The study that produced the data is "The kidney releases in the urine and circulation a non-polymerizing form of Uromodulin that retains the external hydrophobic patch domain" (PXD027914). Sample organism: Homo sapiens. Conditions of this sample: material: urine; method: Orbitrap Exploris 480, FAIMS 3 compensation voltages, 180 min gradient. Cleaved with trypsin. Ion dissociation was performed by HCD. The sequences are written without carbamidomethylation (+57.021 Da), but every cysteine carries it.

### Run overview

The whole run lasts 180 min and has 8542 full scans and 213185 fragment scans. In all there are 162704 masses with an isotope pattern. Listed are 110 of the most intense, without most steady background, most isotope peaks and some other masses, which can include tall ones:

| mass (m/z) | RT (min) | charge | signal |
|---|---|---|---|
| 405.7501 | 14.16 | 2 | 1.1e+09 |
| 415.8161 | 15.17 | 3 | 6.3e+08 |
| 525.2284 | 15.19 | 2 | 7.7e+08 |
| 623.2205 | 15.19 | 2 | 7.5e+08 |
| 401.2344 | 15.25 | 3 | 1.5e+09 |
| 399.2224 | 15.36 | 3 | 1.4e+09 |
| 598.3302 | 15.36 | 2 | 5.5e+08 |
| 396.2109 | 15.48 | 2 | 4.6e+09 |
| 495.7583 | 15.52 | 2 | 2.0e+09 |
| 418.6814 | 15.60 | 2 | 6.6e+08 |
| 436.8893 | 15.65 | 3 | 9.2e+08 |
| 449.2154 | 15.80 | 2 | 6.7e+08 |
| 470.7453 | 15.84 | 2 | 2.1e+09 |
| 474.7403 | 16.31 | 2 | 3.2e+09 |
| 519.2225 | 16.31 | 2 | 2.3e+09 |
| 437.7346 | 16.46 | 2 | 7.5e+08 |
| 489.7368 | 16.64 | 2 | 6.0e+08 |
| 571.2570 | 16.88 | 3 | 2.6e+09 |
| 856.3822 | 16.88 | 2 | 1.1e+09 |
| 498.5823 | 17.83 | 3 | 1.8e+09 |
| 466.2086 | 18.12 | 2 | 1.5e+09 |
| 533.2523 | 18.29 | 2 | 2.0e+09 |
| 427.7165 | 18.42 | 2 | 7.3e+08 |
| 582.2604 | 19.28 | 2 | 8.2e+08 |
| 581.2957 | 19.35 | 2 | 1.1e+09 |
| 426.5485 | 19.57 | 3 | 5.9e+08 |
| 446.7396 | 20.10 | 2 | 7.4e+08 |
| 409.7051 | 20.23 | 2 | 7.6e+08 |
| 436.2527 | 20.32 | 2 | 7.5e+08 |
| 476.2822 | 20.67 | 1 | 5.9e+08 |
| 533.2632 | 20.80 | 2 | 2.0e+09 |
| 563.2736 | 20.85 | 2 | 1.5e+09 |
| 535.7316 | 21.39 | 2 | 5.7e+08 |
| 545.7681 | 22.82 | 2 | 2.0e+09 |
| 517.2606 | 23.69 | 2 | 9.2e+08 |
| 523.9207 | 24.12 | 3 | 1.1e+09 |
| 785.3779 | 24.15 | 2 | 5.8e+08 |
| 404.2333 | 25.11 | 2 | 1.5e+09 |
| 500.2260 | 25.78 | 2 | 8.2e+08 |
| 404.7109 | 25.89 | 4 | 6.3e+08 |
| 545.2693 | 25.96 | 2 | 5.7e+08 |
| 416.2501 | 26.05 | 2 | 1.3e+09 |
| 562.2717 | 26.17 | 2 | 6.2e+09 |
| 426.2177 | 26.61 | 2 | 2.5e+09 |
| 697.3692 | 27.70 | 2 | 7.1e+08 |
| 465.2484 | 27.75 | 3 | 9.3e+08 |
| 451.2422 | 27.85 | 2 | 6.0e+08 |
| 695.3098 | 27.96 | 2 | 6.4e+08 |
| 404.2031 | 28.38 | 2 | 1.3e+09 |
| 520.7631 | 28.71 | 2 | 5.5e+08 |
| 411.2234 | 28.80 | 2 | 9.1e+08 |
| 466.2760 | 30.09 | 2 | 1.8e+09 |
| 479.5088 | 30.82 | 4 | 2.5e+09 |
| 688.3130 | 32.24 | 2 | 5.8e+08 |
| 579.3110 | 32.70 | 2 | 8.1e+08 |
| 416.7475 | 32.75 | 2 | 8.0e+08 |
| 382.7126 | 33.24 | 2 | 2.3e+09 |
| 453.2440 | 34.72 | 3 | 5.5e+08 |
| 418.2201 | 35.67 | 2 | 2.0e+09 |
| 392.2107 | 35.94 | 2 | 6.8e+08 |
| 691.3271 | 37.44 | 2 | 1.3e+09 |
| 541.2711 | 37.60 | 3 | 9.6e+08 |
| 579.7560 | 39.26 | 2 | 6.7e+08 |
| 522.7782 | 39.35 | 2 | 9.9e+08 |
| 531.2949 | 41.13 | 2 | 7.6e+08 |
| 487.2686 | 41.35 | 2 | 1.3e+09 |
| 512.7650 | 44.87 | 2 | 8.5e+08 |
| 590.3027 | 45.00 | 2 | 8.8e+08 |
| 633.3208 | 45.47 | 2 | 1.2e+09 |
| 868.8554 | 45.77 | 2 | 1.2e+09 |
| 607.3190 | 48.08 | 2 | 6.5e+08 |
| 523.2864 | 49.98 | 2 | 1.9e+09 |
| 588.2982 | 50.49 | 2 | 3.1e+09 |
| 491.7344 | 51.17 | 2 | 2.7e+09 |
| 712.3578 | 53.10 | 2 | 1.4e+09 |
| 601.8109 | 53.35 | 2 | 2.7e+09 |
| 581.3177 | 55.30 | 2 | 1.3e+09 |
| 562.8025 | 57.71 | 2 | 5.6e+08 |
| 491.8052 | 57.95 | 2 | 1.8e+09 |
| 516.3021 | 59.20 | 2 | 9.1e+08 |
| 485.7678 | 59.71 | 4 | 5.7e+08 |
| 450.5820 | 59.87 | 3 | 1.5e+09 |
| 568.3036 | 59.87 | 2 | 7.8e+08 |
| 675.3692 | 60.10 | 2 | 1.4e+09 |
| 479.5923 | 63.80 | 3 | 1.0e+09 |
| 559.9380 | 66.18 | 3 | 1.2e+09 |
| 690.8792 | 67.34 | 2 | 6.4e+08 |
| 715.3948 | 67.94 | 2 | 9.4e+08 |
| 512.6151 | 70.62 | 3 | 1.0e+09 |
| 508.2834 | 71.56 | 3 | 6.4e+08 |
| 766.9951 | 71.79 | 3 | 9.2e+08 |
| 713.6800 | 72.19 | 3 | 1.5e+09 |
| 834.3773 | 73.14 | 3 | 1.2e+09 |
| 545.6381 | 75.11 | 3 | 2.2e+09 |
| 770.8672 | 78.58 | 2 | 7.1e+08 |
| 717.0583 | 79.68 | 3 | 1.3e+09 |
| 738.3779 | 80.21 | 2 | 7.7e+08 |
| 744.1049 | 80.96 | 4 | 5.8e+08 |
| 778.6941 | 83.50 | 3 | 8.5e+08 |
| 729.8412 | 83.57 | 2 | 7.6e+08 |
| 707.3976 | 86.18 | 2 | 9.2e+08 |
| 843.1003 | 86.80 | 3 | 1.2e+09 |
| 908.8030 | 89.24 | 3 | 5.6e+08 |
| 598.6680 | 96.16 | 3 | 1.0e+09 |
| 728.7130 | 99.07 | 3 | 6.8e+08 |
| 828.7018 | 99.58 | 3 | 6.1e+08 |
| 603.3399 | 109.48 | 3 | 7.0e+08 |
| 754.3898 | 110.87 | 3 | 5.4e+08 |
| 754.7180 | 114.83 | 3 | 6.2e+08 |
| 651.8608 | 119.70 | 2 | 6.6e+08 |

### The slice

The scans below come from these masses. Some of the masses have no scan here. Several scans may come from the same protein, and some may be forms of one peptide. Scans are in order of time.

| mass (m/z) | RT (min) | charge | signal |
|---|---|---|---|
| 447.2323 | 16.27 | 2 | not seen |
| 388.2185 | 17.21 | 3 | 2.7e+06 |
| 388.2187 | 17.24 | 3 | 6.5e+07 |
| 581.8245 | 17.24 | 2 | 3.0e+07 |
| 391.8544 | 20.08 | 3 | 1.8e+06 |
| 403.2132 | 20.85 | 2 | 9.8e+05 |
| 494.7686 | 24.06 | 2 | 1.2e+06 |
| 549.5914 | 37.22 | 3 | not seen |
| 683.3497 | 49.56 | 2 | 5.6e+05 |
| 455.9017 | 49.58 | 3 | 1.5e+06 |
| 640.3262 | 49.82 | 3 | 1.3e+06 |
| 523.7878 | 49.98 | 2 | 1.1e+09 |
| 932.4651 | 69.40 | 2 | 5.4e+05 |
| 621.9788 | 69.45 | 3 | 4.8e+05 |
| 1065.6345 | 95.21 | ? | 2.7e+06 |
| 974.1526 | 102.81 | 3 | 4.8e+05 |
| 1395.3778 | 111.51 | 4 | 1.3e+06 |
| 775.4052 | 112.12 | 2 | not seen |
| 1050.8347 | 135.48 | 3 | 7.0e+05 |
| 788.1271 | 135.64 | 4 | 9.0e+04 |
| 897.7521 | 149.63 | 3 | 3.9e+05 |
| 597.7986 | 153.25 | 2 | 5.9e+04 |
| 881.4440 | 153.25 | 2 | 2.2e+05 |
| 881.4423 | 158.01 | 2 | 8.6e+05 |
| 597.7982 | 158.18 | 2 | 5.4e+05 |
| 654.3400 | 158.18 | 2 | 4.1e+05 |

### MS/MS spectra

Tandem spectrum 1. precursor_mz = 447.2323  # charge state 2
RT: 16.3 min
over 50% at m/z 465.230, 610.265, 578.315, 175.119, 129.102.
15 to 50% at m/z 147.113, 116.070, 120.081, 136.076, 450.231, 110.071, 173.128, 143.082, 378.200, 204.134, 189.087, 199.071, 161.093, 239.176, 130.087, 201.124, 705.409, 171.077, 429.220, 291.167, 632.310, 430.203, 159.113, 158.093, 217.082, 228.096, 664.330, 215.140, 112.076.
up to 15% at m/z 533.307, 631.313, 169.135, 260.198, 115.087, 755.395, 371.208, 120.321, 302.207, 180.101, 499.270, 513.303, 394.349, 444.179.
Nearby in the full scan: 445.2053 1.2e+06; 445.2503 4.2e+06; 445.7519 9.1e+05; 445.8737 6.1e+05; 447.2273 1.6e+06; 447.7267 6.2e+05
Proposed peptide: ESVLSSSGK [0.99]
Matched peaks: y1 (147.113); y2 (204.134); y3 (291.167); y4 (378.200); y5 (465.230); y6 (578.315); b2 (217.082); y1-H2O (129.102); y1-NH3 (130.087); b2-H2O (199.071); a2 (189.087)

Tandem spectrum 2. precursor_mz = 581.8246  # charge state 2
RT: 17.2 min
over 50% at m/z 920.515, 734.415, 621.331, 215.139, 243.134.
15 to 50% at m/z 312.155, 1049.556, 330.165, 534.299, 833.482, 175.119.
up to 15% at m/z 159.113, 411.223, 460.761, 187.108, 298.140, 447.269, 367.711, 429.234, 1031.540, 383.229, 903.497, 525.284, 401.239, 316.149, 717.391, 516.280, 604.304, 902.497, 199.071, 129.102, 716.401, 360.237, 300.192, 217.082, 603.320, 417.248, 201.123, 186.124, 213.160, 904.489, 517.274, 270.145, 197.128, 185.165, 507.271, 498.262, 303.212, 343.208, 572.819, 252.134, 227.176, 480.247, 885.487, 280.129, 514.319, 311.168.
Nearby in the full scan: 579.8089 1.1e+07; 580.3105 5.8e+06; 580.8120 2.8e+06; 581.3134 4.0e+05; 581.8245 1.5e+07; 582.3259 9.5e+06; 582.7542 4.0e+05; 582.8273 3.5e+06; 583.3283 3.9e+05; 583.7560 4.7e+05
Proposed peptide: IESVLSSSGKR [0.99]
Matched peaks: y1 (175.119); y2 (303.212); y3 (360.237); y4 (447.269); y5 (534.299); y6 (621.331); y6++ (311.168); y7 (734.415); y7++ (367.711); y8 (833.482); y8++ (417.248); y9 (920.515); y9++ (460.761); y10 (1049.556); y10++ (525.284); b2 (243.134); b3 (330.165); b4 (429.234); y3-NH3 (343.208); y5-NH3 (517.274); y6-H2O (603.320); y6-NH3 (604.304); y7-H2O (716.401); y7-NH3 (717.391); y9-H2O (902.497); y9-NH3 (903.497); y10-H2O (1031.540); b3-H2O (312.155); b4-H2O (411.223); a2 (215.139); a4 (401.239); precursor-H2O++ (572.819); int(SV-CO) (159.113); int(VL-CO) (185.165); int(GK) (186.124); int(SV) (187.108); int(ES-H2O) (199.071); int(LS) (201.123); int(VL) (213.160); int(ES) (217.082); int(ESV-H2O) (298.140); int(SVL) (300.192); int(ESV) (316.149)

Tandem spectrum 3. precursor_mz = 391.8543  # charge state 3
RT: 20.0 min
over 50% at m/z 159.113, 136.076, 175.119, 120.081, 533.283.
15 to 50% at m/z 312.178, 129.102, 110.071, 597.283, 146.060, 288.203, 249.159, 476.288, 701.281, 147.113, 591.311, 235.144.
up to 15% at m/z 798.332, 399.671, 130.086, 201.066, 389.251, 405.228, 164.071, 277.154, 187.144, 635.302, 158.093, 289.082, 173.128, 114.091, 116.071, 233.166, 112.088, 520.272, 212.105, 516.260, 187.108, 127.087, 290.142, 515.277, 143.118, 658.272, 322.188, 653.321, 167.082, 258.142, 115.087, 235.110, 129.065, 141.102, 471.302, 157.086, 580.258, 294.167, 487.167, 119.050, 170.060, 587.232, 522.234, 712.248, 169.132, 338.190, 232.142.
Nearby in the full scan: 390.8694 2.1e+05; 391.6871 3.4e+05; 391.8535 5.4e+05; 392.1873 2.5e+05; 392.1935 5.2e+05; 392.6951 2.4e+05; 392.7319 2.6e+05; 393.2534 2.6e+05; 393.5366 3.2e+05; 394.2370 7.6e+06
Proposed peptide: LYVPNCDHR [0.99]
Matched peaks: y1 (175.119); y2 (312.178); y4 (587.232); y5 (701.281); y6 (798.332); y6++ (399.671); b2 (277.154); y1-NH3 (158.093); y2-H2O (294.167); a2 (249.159); imm(H) (110.071); imm(R-NH3) (112.088); imm(Y) (136.076)

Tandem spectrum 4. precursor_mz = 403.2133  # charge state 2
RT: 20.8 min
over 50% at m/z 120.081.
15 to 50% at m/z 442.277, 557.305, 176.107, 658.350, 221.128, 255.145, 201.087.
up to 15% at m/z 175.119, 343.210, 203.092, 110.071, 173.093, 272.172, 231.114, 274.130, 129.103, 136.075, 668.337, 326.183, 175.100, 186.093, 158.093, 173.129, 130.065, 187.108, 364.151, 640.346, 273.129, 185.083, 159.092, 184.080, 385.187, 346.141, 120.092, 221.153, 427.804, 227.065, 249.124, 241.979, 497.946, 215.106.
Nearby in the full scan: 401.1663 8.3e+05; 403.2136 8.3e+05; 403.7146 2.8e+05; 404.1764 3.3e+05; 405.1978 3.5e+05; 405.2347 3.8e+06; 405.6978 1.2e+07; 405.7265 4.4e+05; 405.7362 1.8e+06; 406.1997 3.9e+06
Proposed peptide: FTDVAPR [0.99]
Matched peaks: y1 (175.119); y2 (272.172); y3 (343.210); y4 (442.277); y5 (557.305); y6 (658.350); b2 (249.124); b3 (364.151); y1-NH3 (158.093); y2-NH3 (255.145); y3-NH3 (326.183); y6-H2O (640.346); b2-H2O (231.114); b3-H2O (346.141); a2 (221.128); imm(F) (120.081)

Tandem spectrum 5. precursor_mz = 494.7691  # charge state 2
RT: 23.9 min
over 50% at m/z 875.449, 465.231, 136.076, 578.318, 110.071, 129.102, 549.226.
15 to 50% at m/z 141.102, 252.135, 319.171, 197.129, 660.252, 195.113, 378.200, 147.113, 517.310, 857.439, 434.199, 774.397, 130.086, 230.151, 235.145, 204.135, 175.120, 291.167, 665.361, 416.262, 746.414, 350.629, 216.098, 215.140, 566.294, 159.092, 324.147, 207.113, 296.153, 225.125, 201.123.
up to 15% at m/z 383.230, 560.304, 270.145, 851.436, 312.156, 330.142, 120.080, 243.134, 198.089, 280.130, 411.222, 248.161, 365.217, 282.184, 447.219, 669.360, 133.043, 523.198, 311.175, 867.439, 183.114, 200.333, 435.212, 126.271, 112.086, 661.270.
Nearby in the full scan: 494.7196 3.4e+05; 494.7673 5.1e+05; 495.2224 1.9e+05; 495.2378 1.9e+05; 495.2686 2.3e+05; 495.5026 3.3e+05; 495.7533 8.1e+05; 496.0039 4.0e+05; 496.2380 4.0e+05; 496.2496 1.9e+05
Compared with scan 1, the neutral mass is about 95.07 Da heavier. Recurring here: scan 1's y1, y2, y3, y4, y5 and y6. Moved by the same mass: that scan's b2 to 312.156 (b3 here).
Proposed peptide: IES[-18.0106]VLSSSGK [0.80]; or IE[-18.0106]SVLSSSGK [0.05]; or another sequence or form [0.15]
These differ only in where the modification sits.
Matched peaks for the first candidate: y1 (147.113); y2 (204.135); y3 (291.167); y4 (378.200); y5 (465.231); y6 (578.318); y9 (875.449); b2 (243.134); b3 (312.156); b4 (411.222); y1-H2O (129.102); y1-NH3 (130.086); y5-H2O (447.219); y6-H2O (560.304); y9-H2O (857.439); b2-H2O (225.125); a2 (215.140); a4 (383.230); int(S[-18.0106]VL) (282.184)

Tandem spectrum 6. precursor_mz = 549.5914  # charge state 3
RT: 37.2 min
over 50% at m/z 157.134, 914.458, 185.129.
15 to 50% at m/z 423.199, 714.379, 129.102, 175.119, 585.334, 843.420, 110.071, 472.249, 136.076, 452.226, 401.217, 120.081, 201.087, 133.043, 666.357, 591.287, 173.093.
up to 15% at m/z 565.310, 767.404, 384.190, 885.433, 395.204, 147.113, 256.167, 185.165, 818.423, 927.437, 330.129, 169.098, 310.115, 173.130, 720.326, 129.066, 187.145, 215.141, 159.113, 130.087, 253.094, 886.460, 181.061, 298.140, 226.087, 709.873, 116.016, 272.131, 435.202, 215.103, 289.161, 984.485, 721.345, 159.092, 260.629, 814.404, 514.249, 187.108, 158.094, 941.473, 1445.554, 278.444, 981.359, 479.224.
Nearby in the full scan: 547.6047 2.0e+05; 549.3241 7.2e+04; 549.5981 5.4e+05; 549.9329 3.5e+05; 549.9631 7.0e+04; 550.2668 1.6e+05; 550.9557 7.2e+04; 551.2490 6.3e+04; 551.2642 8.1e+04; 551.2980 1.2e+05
Proposed peptide: HDGIPAECTTIYNR [0.99]
Matched peaks: y1 (175.119); y2 (289.161); y3 (452.226); y4 (565.310); y5 (666.357); y6 (767.404); y7 (927.437); b2 (253.094); b3 (310.115); b4 (423.199); b5++ (260.629); b6 (591.287); b7 (720.326); y1-NH3 (158.094); y2-NH3 (272.131); y3-NH3 (435.202); a4 (395.204); int(PAE) (298.140); imm(H) (110.071); imm(C(cam)) (133.043); imm(Y) (136.076)
Apparently also in the isolation window: AIAEELAPER/2 at m/z 549.79, with b2 (185.129); b3 (256.167); y3 (401.217); y4 (472.249); b5 (514.249); y5 (585.334); y6 (714.379); y7 (843.420); y8 (914.458)

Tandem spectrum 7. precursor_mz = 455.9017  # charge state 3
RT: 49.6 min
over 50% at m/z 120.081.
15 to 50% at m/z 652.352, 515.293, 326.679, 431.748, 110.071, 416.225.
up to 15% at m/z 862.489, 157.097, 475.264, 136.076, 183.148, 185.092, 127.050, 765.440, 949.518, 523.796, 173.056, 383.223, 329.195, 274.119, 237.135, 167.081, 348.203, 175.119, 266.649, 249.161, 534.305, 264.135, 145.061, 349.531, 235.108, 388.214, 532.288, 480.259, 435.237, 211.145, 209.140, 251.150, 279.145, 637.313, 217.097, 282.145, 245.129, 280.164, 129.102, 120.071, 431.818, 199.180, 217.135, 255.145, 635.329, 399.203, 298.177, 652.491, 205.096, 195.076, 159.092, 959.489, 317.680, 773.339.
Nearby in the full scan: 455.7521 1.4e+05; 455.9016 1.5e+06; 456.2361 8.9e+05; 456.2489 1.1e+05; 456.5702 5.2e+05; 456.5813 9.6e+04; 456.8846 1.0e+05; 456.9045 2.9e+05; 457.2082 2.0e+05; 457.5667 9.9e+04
Proposed peptide: GDFPSPIHVSGPR [0.99]
Matched peaks: y1 (175.119); y3 (329.195); y4 (416.225); y5 (515.293); y6 (652.352); y6++ (326.679); y7 (765.440); y7++ (383.223); y8 (862.489); y8++ (431.748); y9 (949.518); y9++ (475.264); y10++ (523.796); y10+++ (349.531); b2 (173.056); y2-NH3 (255.145); y4-NH3 (399.203); y6-NH3 (635.329); a2 (145.061); int(PS-CO) (157.097); int(PS-H2O) (167.081); int(PI-CO) (183.148); int(PS) (185.092); int(HV-CO) (209.140); int(PI) (211.145); int(FP-CO) (217.135); int(HV) (237.135); int(FP) (245.129); int(IH) (251.150); int(PSP-H2O) (264.135); int(SPI-H2O) (280.164); int(PSP) (282.145); int(SPI) (298.177); int(PIH) (348.203); int(SPIH) (435.237); int(PSPIH) (532.288); int(PIHVS) (534.305); imm(H) (110.071); imm(F) (120.081)

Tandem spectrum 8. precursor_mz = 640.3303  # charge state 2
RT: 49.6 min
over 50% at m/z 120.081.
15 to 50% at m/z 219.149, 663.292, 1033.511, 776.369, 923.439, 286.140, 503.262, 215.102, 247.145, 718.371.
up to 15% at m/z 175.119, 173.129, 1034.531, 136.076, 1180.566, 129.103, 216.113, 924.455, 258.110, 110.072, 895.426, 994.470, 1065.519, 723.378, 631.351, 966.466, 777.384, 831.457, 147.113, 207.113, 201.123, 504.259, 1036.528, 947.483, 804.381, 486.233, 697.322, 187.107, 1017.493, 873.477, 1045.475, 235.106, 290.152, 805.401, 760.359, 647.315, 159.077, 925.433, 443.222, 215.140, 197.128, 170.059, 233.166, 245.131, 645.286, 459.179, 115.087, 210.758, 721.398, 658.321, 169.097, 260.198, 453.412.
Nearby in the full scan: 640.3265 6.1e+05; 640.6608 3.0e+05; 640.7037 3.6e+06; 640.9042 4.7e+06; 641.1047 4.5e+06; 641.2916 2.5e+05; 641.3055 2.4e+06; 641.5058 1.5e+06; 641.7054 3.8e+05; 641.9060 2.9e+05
Proposed peptide: VFSDLSNQELK [0.99]
Matched peaks: y1 (147.113); y2 (260.198); y5 (631.351); y6 (718.371); y7 (831.457); y9 (1033.511); y10 (1180.566); b2 (247.145); y1-H2O (129.103); a2 (219.149); int(LSNQ) (443.222); imm(F) (120.081)

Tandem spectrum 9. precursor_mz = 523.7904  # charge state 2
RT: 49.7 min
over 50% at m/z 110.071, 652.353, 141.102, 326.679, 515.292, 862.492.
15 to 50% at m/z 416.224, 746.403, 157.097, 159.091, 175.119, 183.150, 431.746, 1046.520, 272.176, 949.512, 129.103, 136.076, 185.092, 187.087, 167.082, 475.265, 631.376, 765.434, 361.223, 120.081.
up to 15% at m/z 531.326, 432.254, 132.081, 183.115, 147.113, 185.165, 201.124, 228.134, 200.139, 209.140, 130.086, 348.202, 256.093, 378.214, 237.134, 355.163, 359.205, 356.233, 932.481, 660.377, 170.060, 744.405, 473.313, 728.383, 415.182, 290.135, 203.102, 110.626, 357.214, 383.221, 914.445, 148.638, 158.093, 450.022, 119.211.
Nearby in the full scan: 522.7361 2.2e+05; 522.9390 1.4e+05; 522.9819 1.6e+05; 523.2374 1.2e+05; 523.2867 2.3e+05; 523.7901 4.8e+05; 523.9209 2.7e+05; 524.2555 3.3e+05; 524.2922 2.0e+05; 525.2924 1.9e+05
Relative to scan 7, the neutral mass is about 319.12 Da lighter. Recurring here: that scan's y6, y6++, y7, y7++, y8, y8++, y9 and y9++.
Proposed peptide: PSPIHVSGPR [0.99]
Matched peaks: y1 (175.119); y2 (272.176); y4 (416.224); y5 (515.292); y6 (652.353); y6++ (326.679); y7 (765.434); y7++ (383.221); y8 (862.492); y8++ (431.746); y9 (949.512); y9++ (475.265); b2 (185.092); y1-NH3 (158.093); y9-NH3 (932.481); b2-H2O (167.082); a2 (157.097); int(HV-CO) (209.140); int(HV) (237.134); int(PIH) (348.202); imm(H) (110.071)

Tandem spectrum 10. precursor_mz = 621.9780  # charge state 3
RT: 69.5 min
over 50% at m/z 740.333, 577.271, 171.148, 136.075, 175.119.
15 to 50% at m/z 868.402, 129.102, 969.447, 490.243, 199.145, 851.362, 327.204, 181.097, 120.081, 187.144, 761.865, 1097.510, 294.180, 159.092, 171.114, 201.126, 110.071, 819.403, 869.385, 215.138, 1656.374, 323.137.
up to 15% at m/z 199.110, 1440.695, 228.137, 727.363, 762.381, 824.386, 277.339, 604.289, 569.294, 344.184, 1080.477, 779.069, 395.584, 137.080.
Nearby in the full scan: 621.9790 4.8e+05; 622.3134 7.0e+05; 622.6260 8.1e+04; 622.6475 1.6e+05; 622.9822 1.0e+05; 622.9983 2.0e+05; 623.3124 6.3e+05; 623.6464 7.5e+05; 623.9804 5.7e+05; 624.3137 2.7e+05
Proposed peptide: VVQPTLEQTQYSWER [0.99]
Matched peaks: y1 (175.119); y3 (490.243); y4 (577.271); y5 (740.333); y6 (868.402); y7 (969.447); y8 (1097.510); y11 (1440.695); b2 (199.145); b3 (327.204); y6-NH3 (851.362); y8-NH3 (1080.477); y13-H2O++ (824.386); a2 (171.148); int(PT-CO) (171.114); int(PT-H2O) (181.097); int(TL-CO) (187.144); int(PT) (199.110); int(TL) (215.138); int(VQ) (228.137); int(TLE) (344.184); int(PTLEQ) (569.294); imm(Y) (136.075); imm(W) (159.092); imm(Y) isotope (137.080)

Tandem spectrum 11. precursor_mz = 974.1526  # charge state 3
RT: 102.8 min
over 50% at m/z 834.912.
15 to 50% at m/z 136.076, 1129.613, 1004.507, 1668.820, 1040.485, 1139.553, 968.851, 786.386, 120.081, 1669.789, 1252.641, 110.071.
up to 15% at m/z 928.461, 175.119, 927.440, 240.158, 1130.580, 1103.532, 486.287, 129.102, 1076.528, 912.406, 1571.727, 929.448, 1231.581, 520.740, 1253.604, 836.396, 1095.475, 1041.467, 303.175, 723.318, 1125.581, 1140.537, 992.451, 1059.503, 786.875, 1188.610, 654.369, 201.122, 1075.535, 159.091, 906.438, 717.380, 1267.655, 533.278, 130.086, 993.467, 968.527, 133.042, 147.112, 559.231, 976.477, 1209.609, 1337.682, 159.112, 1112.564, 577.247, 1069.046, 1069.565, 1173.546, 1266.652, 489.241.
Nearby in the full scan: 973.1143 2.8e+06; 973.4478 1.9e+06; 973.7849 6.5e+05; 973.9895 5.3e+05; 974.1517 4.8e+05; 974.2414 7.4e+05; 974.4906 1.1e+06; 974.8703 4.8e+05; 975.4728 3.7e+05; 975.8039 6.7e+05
Proposed peptide: LQIHSM[+15.9949]ADQVLPPGWQEEQAITWAR [0.90]
Matched peaks: y1 (175.119); y4 (533.278); y13++ (786.386); y14 (1668.820); y14++ (834.912); b9 (1040.485); b9++ (520.740); b10 (1139.553); b11 (1252.641); imm(H) (110.071); imm(W) (159.091)

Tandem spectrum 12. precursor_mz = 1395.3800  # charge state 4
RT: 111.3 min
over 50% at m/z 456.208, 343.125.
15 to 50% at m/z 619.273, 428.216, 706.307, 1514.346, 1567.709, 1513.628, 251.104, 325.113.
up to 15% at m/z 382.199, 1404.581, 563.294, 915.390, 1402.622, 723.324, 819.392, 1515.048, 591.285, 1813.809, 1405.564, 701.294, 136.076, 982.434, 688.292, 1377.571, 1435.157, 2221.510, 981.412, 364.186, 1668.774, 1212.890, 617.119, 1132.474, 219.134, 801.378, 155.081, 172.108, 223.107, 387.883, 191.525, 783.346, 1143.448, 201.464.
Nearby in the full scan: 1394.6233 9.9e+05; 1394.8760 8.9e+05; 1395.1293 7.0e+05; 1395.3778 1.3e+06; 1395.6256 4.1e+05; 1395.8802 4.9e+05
Proposed peptide: no peptide assigned

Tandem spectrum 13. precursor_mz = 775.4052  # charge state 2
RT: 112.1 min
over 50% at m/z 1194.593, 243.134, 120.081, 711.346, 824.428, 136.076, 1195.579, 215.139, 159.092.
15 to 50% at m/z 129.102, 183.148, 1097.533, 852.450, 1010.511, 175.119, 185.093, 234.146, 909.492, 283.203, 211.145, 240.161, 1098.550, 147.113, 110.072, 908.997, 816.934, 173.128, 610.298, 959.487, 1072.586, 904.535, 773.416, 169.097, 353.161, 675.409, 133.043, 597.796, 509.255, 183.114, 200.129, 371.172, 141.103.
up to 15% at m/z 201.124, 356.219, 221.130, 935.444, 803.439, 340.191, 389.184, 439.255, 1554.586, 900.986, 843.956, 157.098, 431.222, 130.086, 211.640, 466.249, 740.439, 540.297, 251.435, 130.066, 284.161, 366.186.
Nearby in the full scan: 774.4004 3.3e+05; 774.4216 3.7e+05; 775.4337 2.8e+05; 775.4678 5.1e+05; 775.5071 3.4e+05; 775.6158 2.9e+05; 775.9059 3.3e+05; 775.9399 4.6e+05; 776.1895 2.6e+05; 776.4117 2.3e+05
Proposed peptide: LELPSWLTTGNYR [0.99]
Matched peaks: y1 (175.119); y4 (509.255); y5 (610.298); y6 (711.346); y7 (824.428); y8 (1010.511); y9 (1097.533); y10 (1194.593); y10++ (597.796); b2 (243.134); b3 (356.219); b5 (540.297); b11-NH3 (1195.579); a2 (215.139); int(PS-CO) (157.098); int(LP-CO) (183.148); int(PS) (185.093); int(LP) (211.145); int(PSW-H2O) (353.161); int(PSW) (371.172); imm(Y) (136.076); imm(W) (159.092)

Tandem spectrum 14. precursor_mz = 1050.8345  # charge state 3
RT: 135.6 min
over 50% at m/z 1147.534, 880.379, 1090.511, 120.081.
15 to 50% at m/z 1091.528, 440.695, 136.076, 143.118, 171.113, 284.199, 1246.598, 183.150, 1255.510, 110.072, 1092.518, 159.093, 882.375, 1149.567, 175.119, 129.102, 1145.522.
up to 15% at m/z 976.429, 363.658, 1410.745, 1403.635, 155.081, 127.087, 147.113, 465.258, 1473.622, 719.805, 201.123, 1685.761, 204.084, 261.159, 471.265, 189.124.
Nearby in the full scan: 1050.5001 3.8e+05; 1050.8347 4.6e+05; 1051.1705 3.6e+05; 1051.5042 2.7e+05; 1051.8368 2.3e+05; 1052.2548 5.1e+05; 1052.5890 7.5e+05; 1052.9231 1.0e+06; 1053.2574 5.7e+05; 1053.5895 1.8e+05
Proposed peptide: AVIFFGDQ[+0.9840]EHPNVTEFAVGPLPGPCYMR via the M+1 peak [0.65]; or AVIFFGDQEHPN[+0.9840]VTEFAVGPLPGPCYMR via the M+1 peak [0.25]
Matched peaks for the first candidate: y1 (175.119); y5++ (363.658); y7 (880.379); y7++ (440.695); y9 (1090.511); y10 (1147.534); y11 (1246.598); b2 (171.113); b3 (284.199); b10 (1145.522); b15 (1685.761); y8-NH3 (976.429); a2 (143.118); int(GP-CO) (127.087); int(GP) (155.081); int(VT) (201.123); int(IF) (261.159); imm(H) (110.072); imm(F) (120.081); imm(Y) (136.076)

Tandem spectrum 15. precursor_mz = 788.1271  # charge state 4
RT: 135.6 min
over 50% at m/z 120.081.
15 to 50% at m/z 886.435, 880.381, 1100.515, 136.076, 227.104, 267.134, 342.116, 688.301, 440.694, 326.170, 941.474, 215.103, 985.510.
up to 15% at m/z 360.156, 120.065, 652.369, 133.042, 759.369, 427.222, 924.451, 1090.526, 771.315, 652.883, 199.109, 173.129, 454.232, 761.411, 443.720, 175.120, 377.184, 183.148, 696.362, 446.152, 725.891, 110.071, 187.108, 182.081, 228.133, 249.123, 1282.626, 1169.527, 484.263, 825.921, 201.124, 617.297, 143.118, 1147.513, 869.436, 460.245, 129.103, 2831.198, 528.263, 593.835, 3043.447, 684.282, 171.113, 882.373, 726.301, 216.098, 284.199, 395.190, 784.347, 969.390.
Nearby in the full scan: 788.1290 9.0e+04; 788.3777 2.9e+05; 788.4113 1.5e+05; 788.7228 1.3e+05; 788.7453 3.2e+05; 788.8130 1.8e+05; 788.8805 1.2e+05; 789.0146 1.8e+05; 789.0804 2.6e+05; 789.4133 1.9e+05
Proposed peptide: AVIFFGDQEHPN[+0.9840]VTEFAVGPLPGPCYMR [0.45]; or AVIFFGDQ[+0.9840]EHPNVTEFAVGPLPGPCYMR [0.10]; or another sequence or form [0.45]
Matched peaks for the first candidate: y1 (175.120); y5 (726.301); y7 (880.381); y7++ (440.694); y9 (1090.526); b2 (171.113); b3 (284.199); a2 (143.118); int(AVG) (228.133); imm(H) (110.071); imm(F) (120.081); imm(C(cam)) (133.042); imm(Y) (136.076)

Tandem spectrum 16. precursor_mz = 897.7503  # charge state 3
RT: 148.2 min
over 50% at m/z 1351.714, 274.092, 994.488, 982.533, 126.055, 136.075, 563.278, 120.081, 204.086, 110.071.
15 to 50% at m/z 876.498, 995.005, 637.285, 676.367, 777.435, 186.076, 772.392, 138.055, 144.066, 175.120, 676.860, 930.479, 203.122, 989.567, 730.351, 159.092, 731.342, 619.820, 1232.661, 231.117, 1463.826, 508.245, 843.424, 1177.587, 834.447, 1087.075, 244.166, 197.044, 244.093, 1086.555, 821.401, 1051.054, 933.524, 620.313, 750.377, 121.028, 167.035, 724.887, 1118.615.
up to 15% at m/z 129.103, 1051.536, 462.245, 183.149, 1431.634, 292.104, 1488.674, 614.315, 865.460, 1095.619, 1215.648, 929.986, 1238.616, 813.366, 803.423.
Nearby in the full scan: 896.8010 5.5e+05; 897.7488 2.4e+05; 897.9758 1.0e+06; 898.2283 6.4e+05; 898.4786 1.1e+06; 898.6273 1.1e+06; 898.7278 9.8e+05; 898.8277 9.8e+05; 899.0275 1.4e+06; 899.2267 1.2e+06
Proposed peptide: not identified

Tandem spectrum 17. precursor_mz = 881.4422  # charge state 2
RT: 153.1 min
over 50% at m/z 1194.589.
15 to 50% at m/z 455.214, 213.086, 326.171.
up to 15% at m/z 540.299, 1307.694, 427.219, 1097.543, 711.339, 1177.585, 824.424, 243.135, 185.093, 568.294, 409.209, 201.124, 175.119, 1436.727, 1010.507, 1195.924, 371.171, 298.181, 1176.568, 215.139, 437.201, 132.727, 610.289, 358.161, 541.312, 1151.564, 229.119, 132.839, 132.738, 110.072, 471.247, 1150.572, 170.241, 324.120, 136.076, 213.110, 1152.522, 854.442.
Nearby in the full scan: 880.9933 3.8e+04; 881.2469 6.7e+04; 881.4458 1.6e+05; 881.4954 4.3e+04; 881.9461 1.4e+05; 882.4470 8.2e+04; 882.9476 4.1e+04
Against scan 13, this peptide measures about 212.07 Da heavier. The peaks in common include scan 13's y1, y5, y6, y7, y8, y9 and y10. Moved by the same mass: scan 13's b2 to 455.214 (b4 here), b3 to 568.294 (b5 here).
Proposed peptide: PDLELPSWLTTGNYR [0.99]
Matched peaks: y1 (175.119); y5 (610.289); y6 (711.339); y7 (824.424); y8 (1010.507); y9 (1097.543); y10 (1194.589); y11 (1307.694); y12 (1436.727); b2 (213.086); b3 (326.171); b4 (455.214); b5 (568.294); y10-H2O (1176.568); y10-NH3 (1177.585); b4-H2O (437.201); a2 (185.093); a3 (298.181); a4 (427.219); a5 (540.299); int(DL-CO) (201.124); int(LT) (215.139); int(DL) (229.119); int(LE) (243.135); int(DLE) (358.161); int(PSW) (371.171); int(DLEL) (471.247); imm(Y) (136.076)

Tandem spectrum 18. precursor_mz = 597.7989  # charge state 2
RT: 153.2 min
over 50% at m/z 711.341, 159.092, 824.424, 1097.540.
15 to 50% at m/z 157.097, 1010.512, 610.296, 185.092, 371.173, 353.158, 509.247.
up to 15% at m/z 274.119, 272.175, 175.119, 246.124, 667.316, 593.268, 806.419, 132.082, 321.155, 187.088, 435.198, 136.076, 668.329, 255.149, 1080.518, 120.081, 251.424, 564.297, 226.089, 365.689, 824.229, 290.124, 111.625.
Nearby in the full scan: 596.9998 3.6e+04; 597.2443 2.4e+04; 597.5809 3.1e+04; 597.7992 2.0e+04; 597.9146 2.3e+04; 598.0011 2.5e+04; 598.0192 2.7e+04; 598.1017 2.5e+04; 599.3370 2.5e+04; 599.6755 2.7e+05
Compared with scan 13, this peptide measures about 355.21 Da lighter. The peaks in common include that scan's y1, y4, y5, y6, y7, y8 and y9.
Proposed peptide: PSWLTTGNYR [0.99]
Matched peaks: y1 (175.119); y4 (509.247); y5 (610.296); y6 (711.341); y7 (824.424); y8 (1010.512); y9 (1097.540); b2 (185.092); b3 (371.173); y2-NH3 (321.155); y3-NH3 (435.198); y5-NH3 (593.268); y7-H2O (806.419); y9-NH3 (1080.518); b3-H2O (353.158); a2 (157.097); int(SW-CO) (246.124); int(SW) (274.119); imm(Y) (136.076); imm(W) (159.092)

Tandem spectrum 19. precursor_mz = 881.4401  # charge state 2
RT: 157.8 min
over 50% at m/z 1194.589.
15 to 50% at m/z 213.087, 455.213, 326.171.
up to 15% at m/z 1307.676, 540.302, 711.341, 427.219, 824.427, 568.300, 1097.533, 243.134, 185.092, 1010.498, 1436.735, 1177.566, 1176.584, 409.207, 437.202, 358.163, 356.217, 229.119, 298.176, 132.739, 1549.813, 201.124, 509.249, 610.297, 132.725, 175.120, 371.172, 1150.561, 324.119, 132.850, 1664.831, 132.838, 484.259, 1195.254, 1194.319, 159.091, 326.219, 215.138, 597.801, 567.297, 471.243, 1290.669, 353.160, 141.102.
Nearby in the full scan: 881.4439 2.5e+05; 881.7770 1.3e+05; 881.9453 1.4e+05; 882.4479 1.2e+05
The same precursor as scan 17, but 5 min later. The peaks in common include scan 17's y5, y6, y7, y8, y9, y10, y11 and y12.
Proposed peptide: PDLELPSWLTTGNYR [0.99]
Matched peaks: y1 (175.120); y4 (509.249); y5 (610.297); y6 (711.341); y7 (824.427); y8 (1010.498); y9 (1097.533); y10 (1194.589); y10++ (597.801); y11 (1307.676); y12 (1436.735); y13 (1549.813); y14 (1664.831); b2 (213.087); b3 (326.171); b4 (455.213); b5 (568.300); y10-H2O (1176.584); y10-NH3 (1177.566); y11-NH3 (1290.669); b4-H2O (437.202); a2 (185.092); a3 (298.176); a4 (427.219); a5 (540.302); int(DL-CO) (201.124); int(LT) (215.138); int(DL) (229.119); int(LE) (243.134); int(PSW-H2O) (353.160); int(LEL) (356.217); int(DLE) (358.163); int(PSW) (371.172); int(DLEL) (471.243); int(LPSW) (484.259); imm(W) (159.091)

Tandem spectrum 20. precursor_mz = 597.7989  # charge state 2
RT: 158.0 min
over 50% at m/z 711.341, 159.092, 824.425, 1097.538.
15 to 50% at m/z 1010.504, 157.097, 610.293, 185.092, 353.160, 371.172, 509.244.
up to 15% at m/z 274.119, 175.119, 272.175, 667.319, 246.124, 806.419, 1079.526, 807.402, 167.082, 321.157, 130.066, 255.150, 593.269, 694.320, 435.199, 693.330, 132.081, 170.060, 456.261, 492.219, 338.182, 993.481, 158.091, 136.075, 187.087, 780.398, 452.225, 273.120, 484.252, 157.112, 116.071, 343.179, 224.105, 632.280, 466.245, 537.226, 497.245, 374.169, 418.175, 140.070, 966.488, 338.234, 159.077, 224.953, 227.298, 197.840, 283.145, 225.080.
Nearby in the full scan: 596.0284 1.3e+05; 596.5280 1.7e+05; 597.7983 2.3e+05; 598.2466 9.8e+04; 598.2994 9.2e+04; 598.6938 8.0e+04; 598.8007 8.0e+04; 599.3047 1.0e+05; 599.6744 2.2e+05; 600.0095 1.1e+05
The same precursor as scan 18, but 5 min later. Recurring here: scan 18's b3, y1, y4, y5, y6, y7, y8 and y9.
Proposed peptide: PSWLTTGNYR [0.99]
Matched peaks: y1 (175.119); y2 (338.182); y3 (452.225); y4 (509.244); y5 (610.293); y6 (711.341); y7 (824.425); y8 (1010.504); y9 (1097.538); b2 (185.092); b3 (371.172); b4 (484.252); y1-NH3 (158.091); y2-NH3 (321.157); y3-NH3 (435.199); y4-NH3 (492.219); y5-NH3 (593.269); y6-H2O (693.330); y6-NH3 (694.320); y7-H2O (806.419); y7-NH3 (807.402); y8-NH3 (993.481); y8-NH3++ (497.245); y9-H2O (1079.526); b2-H2O (167.082); b3-H2O (353.160); b4-H2O (466.245); a2 (157.097); a3 (343.179); a4 (456.261); int(TG) (159.077); int(SW-CO) (246.124); int(TGN) (273.120); int(SW) (274.119); int(TTGN) (374.169); imm(Y) (136.075); imm(W) (159.092)

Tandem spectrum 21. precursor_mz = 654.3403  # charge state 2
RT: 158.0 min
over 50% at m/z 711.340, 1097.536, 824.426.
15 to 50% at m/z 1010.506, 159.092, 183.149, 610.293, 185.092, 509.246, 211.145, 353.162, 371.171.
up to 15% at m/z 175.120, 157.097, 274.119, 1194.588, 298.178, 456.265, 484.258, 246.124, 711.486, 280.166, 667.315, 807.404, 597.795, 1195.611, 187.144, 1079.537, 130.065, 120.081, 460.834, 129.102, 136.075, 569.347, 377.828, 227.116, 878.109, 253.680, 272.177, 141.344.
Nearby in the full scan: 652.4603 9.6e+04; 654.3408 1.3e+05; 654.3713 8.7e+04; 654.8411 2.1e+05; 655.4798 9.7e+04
Compared with scan 18, the neutral mass is about 113.08 Da heavier. Shared peaks include scan 18's y1, y4, y5, y6, y7, y8 and y9. Moved by the same mass: scan 18's b2 to 298.178 (b3 here), b3 to 484.258 (b4 here).
Proposed peptide: LPSWLTTGNYR [0.99]
Matched peaks: y1 (175.120); y4 (509.246); y5 (610.293); y6 (711.340); y7 (824.426); y8 (1010.506); y9 (1097.536); y10 (1194.588); y10++ (597.795); b2 (211.145); b3 (298.178); b4 (484.258); y7-NH3 (807.404); y9-H2O (1079.537); b3-H2O (280.166); a2 (183.149); int(PS-CO) (157.097); int(PS) (185.092); int(SW-CO) (246.124); int(SW) (274.119); int(PSW-H2O) (353.162); int(PSW) (371.171); imm(Y) (136.075); imm(W) (159.092)

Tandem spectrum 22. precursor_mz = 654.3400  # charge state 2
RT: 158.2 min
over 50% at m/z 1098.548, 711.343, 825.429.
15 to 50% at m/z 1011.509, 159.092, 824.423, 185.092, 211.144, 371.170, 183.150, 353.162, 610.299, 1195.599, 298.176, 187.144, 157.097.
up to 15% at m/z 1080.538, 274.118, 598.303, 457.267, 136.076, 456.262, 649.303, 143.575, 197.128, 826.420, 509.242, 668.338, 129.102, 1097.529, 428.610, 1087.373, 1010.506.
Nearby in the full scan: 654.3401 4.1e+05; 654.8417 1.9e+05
The same precursor as scan 21 and at about the same time. The peaks in common include that scan's b2, b3, y4, y5, y6, y7, y8 and y9.
Proposed peptide: LPSWLTTGNYR [0.99]
Matched peaks: y4 (509.242); y5 (610.299); y6 (711.343); y7 (824.423); y8 (1010.506); y9 (1097.529); b2 (211.144); b3 (298.176); a2 (183.150); int(PSW-H2O) (353.162); int(PSW) (371.170); imm(Y) (136.076); imm(W) (159.092)

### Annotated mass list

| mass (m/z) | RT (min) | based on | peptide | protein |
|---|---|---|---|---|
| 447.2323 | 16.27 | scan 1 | ESVLSSSGK | GM2A |
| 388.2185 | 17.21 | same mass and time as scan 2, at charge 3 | IESVLSSSGKR | GM2A |
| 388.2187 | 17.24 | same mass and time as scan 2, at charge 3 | IESVLSSSGKR | GM2A |
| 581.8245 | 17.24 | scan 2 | IESVLSSSGKR | GM2A |
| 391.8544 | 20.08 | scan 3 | LYVPNCDHR | IGFBP6 |
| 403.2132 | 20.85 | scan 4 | FTDVAPR | AOC1 |
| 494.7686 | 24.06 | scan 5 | IES[-18.0106]VLSSSGK (site uncertain) | GM2A |
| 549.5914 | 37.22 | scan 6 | HDGIPAECTTIYNR | ANGPTL3 |
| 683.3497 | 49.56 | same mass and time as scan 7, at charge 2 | GDFPSPIHVSGPR | AOC1 |
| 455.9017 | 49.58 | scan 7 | GDFPSPIHVSGPR | AOC1 |
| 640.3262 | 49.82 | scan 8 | VFSDLSNQELK | AOC1 |
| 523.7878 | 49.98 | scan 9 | PSPIHVSGPR | AOC1 |
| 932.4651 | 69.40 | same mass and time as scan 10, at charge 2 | VVQPTLEQTQYSWER | AOC1 |
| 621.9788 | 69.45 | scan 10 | VVQPTLEQTQYSWER | AOC1 |
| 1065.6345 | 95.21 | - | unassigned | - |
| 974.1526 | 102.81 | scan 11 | LQIHSM[+15.9949]ADQVLPPGWQEEQAITWAR | AOC1 |
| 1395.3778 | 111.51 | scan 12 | unassigned | - |
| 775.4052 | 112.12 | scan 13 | LELPSWLTTGNYR | GM2A |
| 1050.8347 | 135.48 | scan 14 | AVIFFGDQ[+0.9840]EHPNVTEFAVGPLPGPCYMR via the M+1 peak (uncertain) | AOC1 |
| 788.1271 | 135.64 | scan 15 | AVIFFGDQEHPN[+0.9840]VTEFAVGPLPGPCYMR (only a guess) | AOC1, if the peptide is right |
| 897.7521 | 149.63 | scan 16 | unassigned | - |
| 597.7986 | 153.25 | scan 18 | PSWLTTGNYR | GM2A |
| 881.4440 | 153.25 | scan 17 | PDLELPSWLTTGNYR | GM2A |
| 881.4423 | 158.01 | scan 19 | PDLELPSWLTTGNYR | GM2A |
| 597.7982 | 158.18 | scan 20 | PSWLTTGNYR | GM2A |
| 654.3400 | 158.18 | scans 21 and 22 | LPSWLTTGNYR | GM2A |

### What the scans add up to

- Scans 1, 2, 5, 13, 17, 18, 19, 20, 21 and 22: 7 peptides of Ganglioside GM2 activator (GM2A, P17900). These scans cover residues 155-180 of its 193 residues.
- Scans 4, 7, 8, 9, 10, 11 and 14: 7 peptides of Diamine oxidase [copper-containing] (AOC1, P19801). These scans cover residues 32-42, 99-126, 184-190, 289-301, 549-563 and 595-619 of its 751 residues. Scan 15 may belong here too.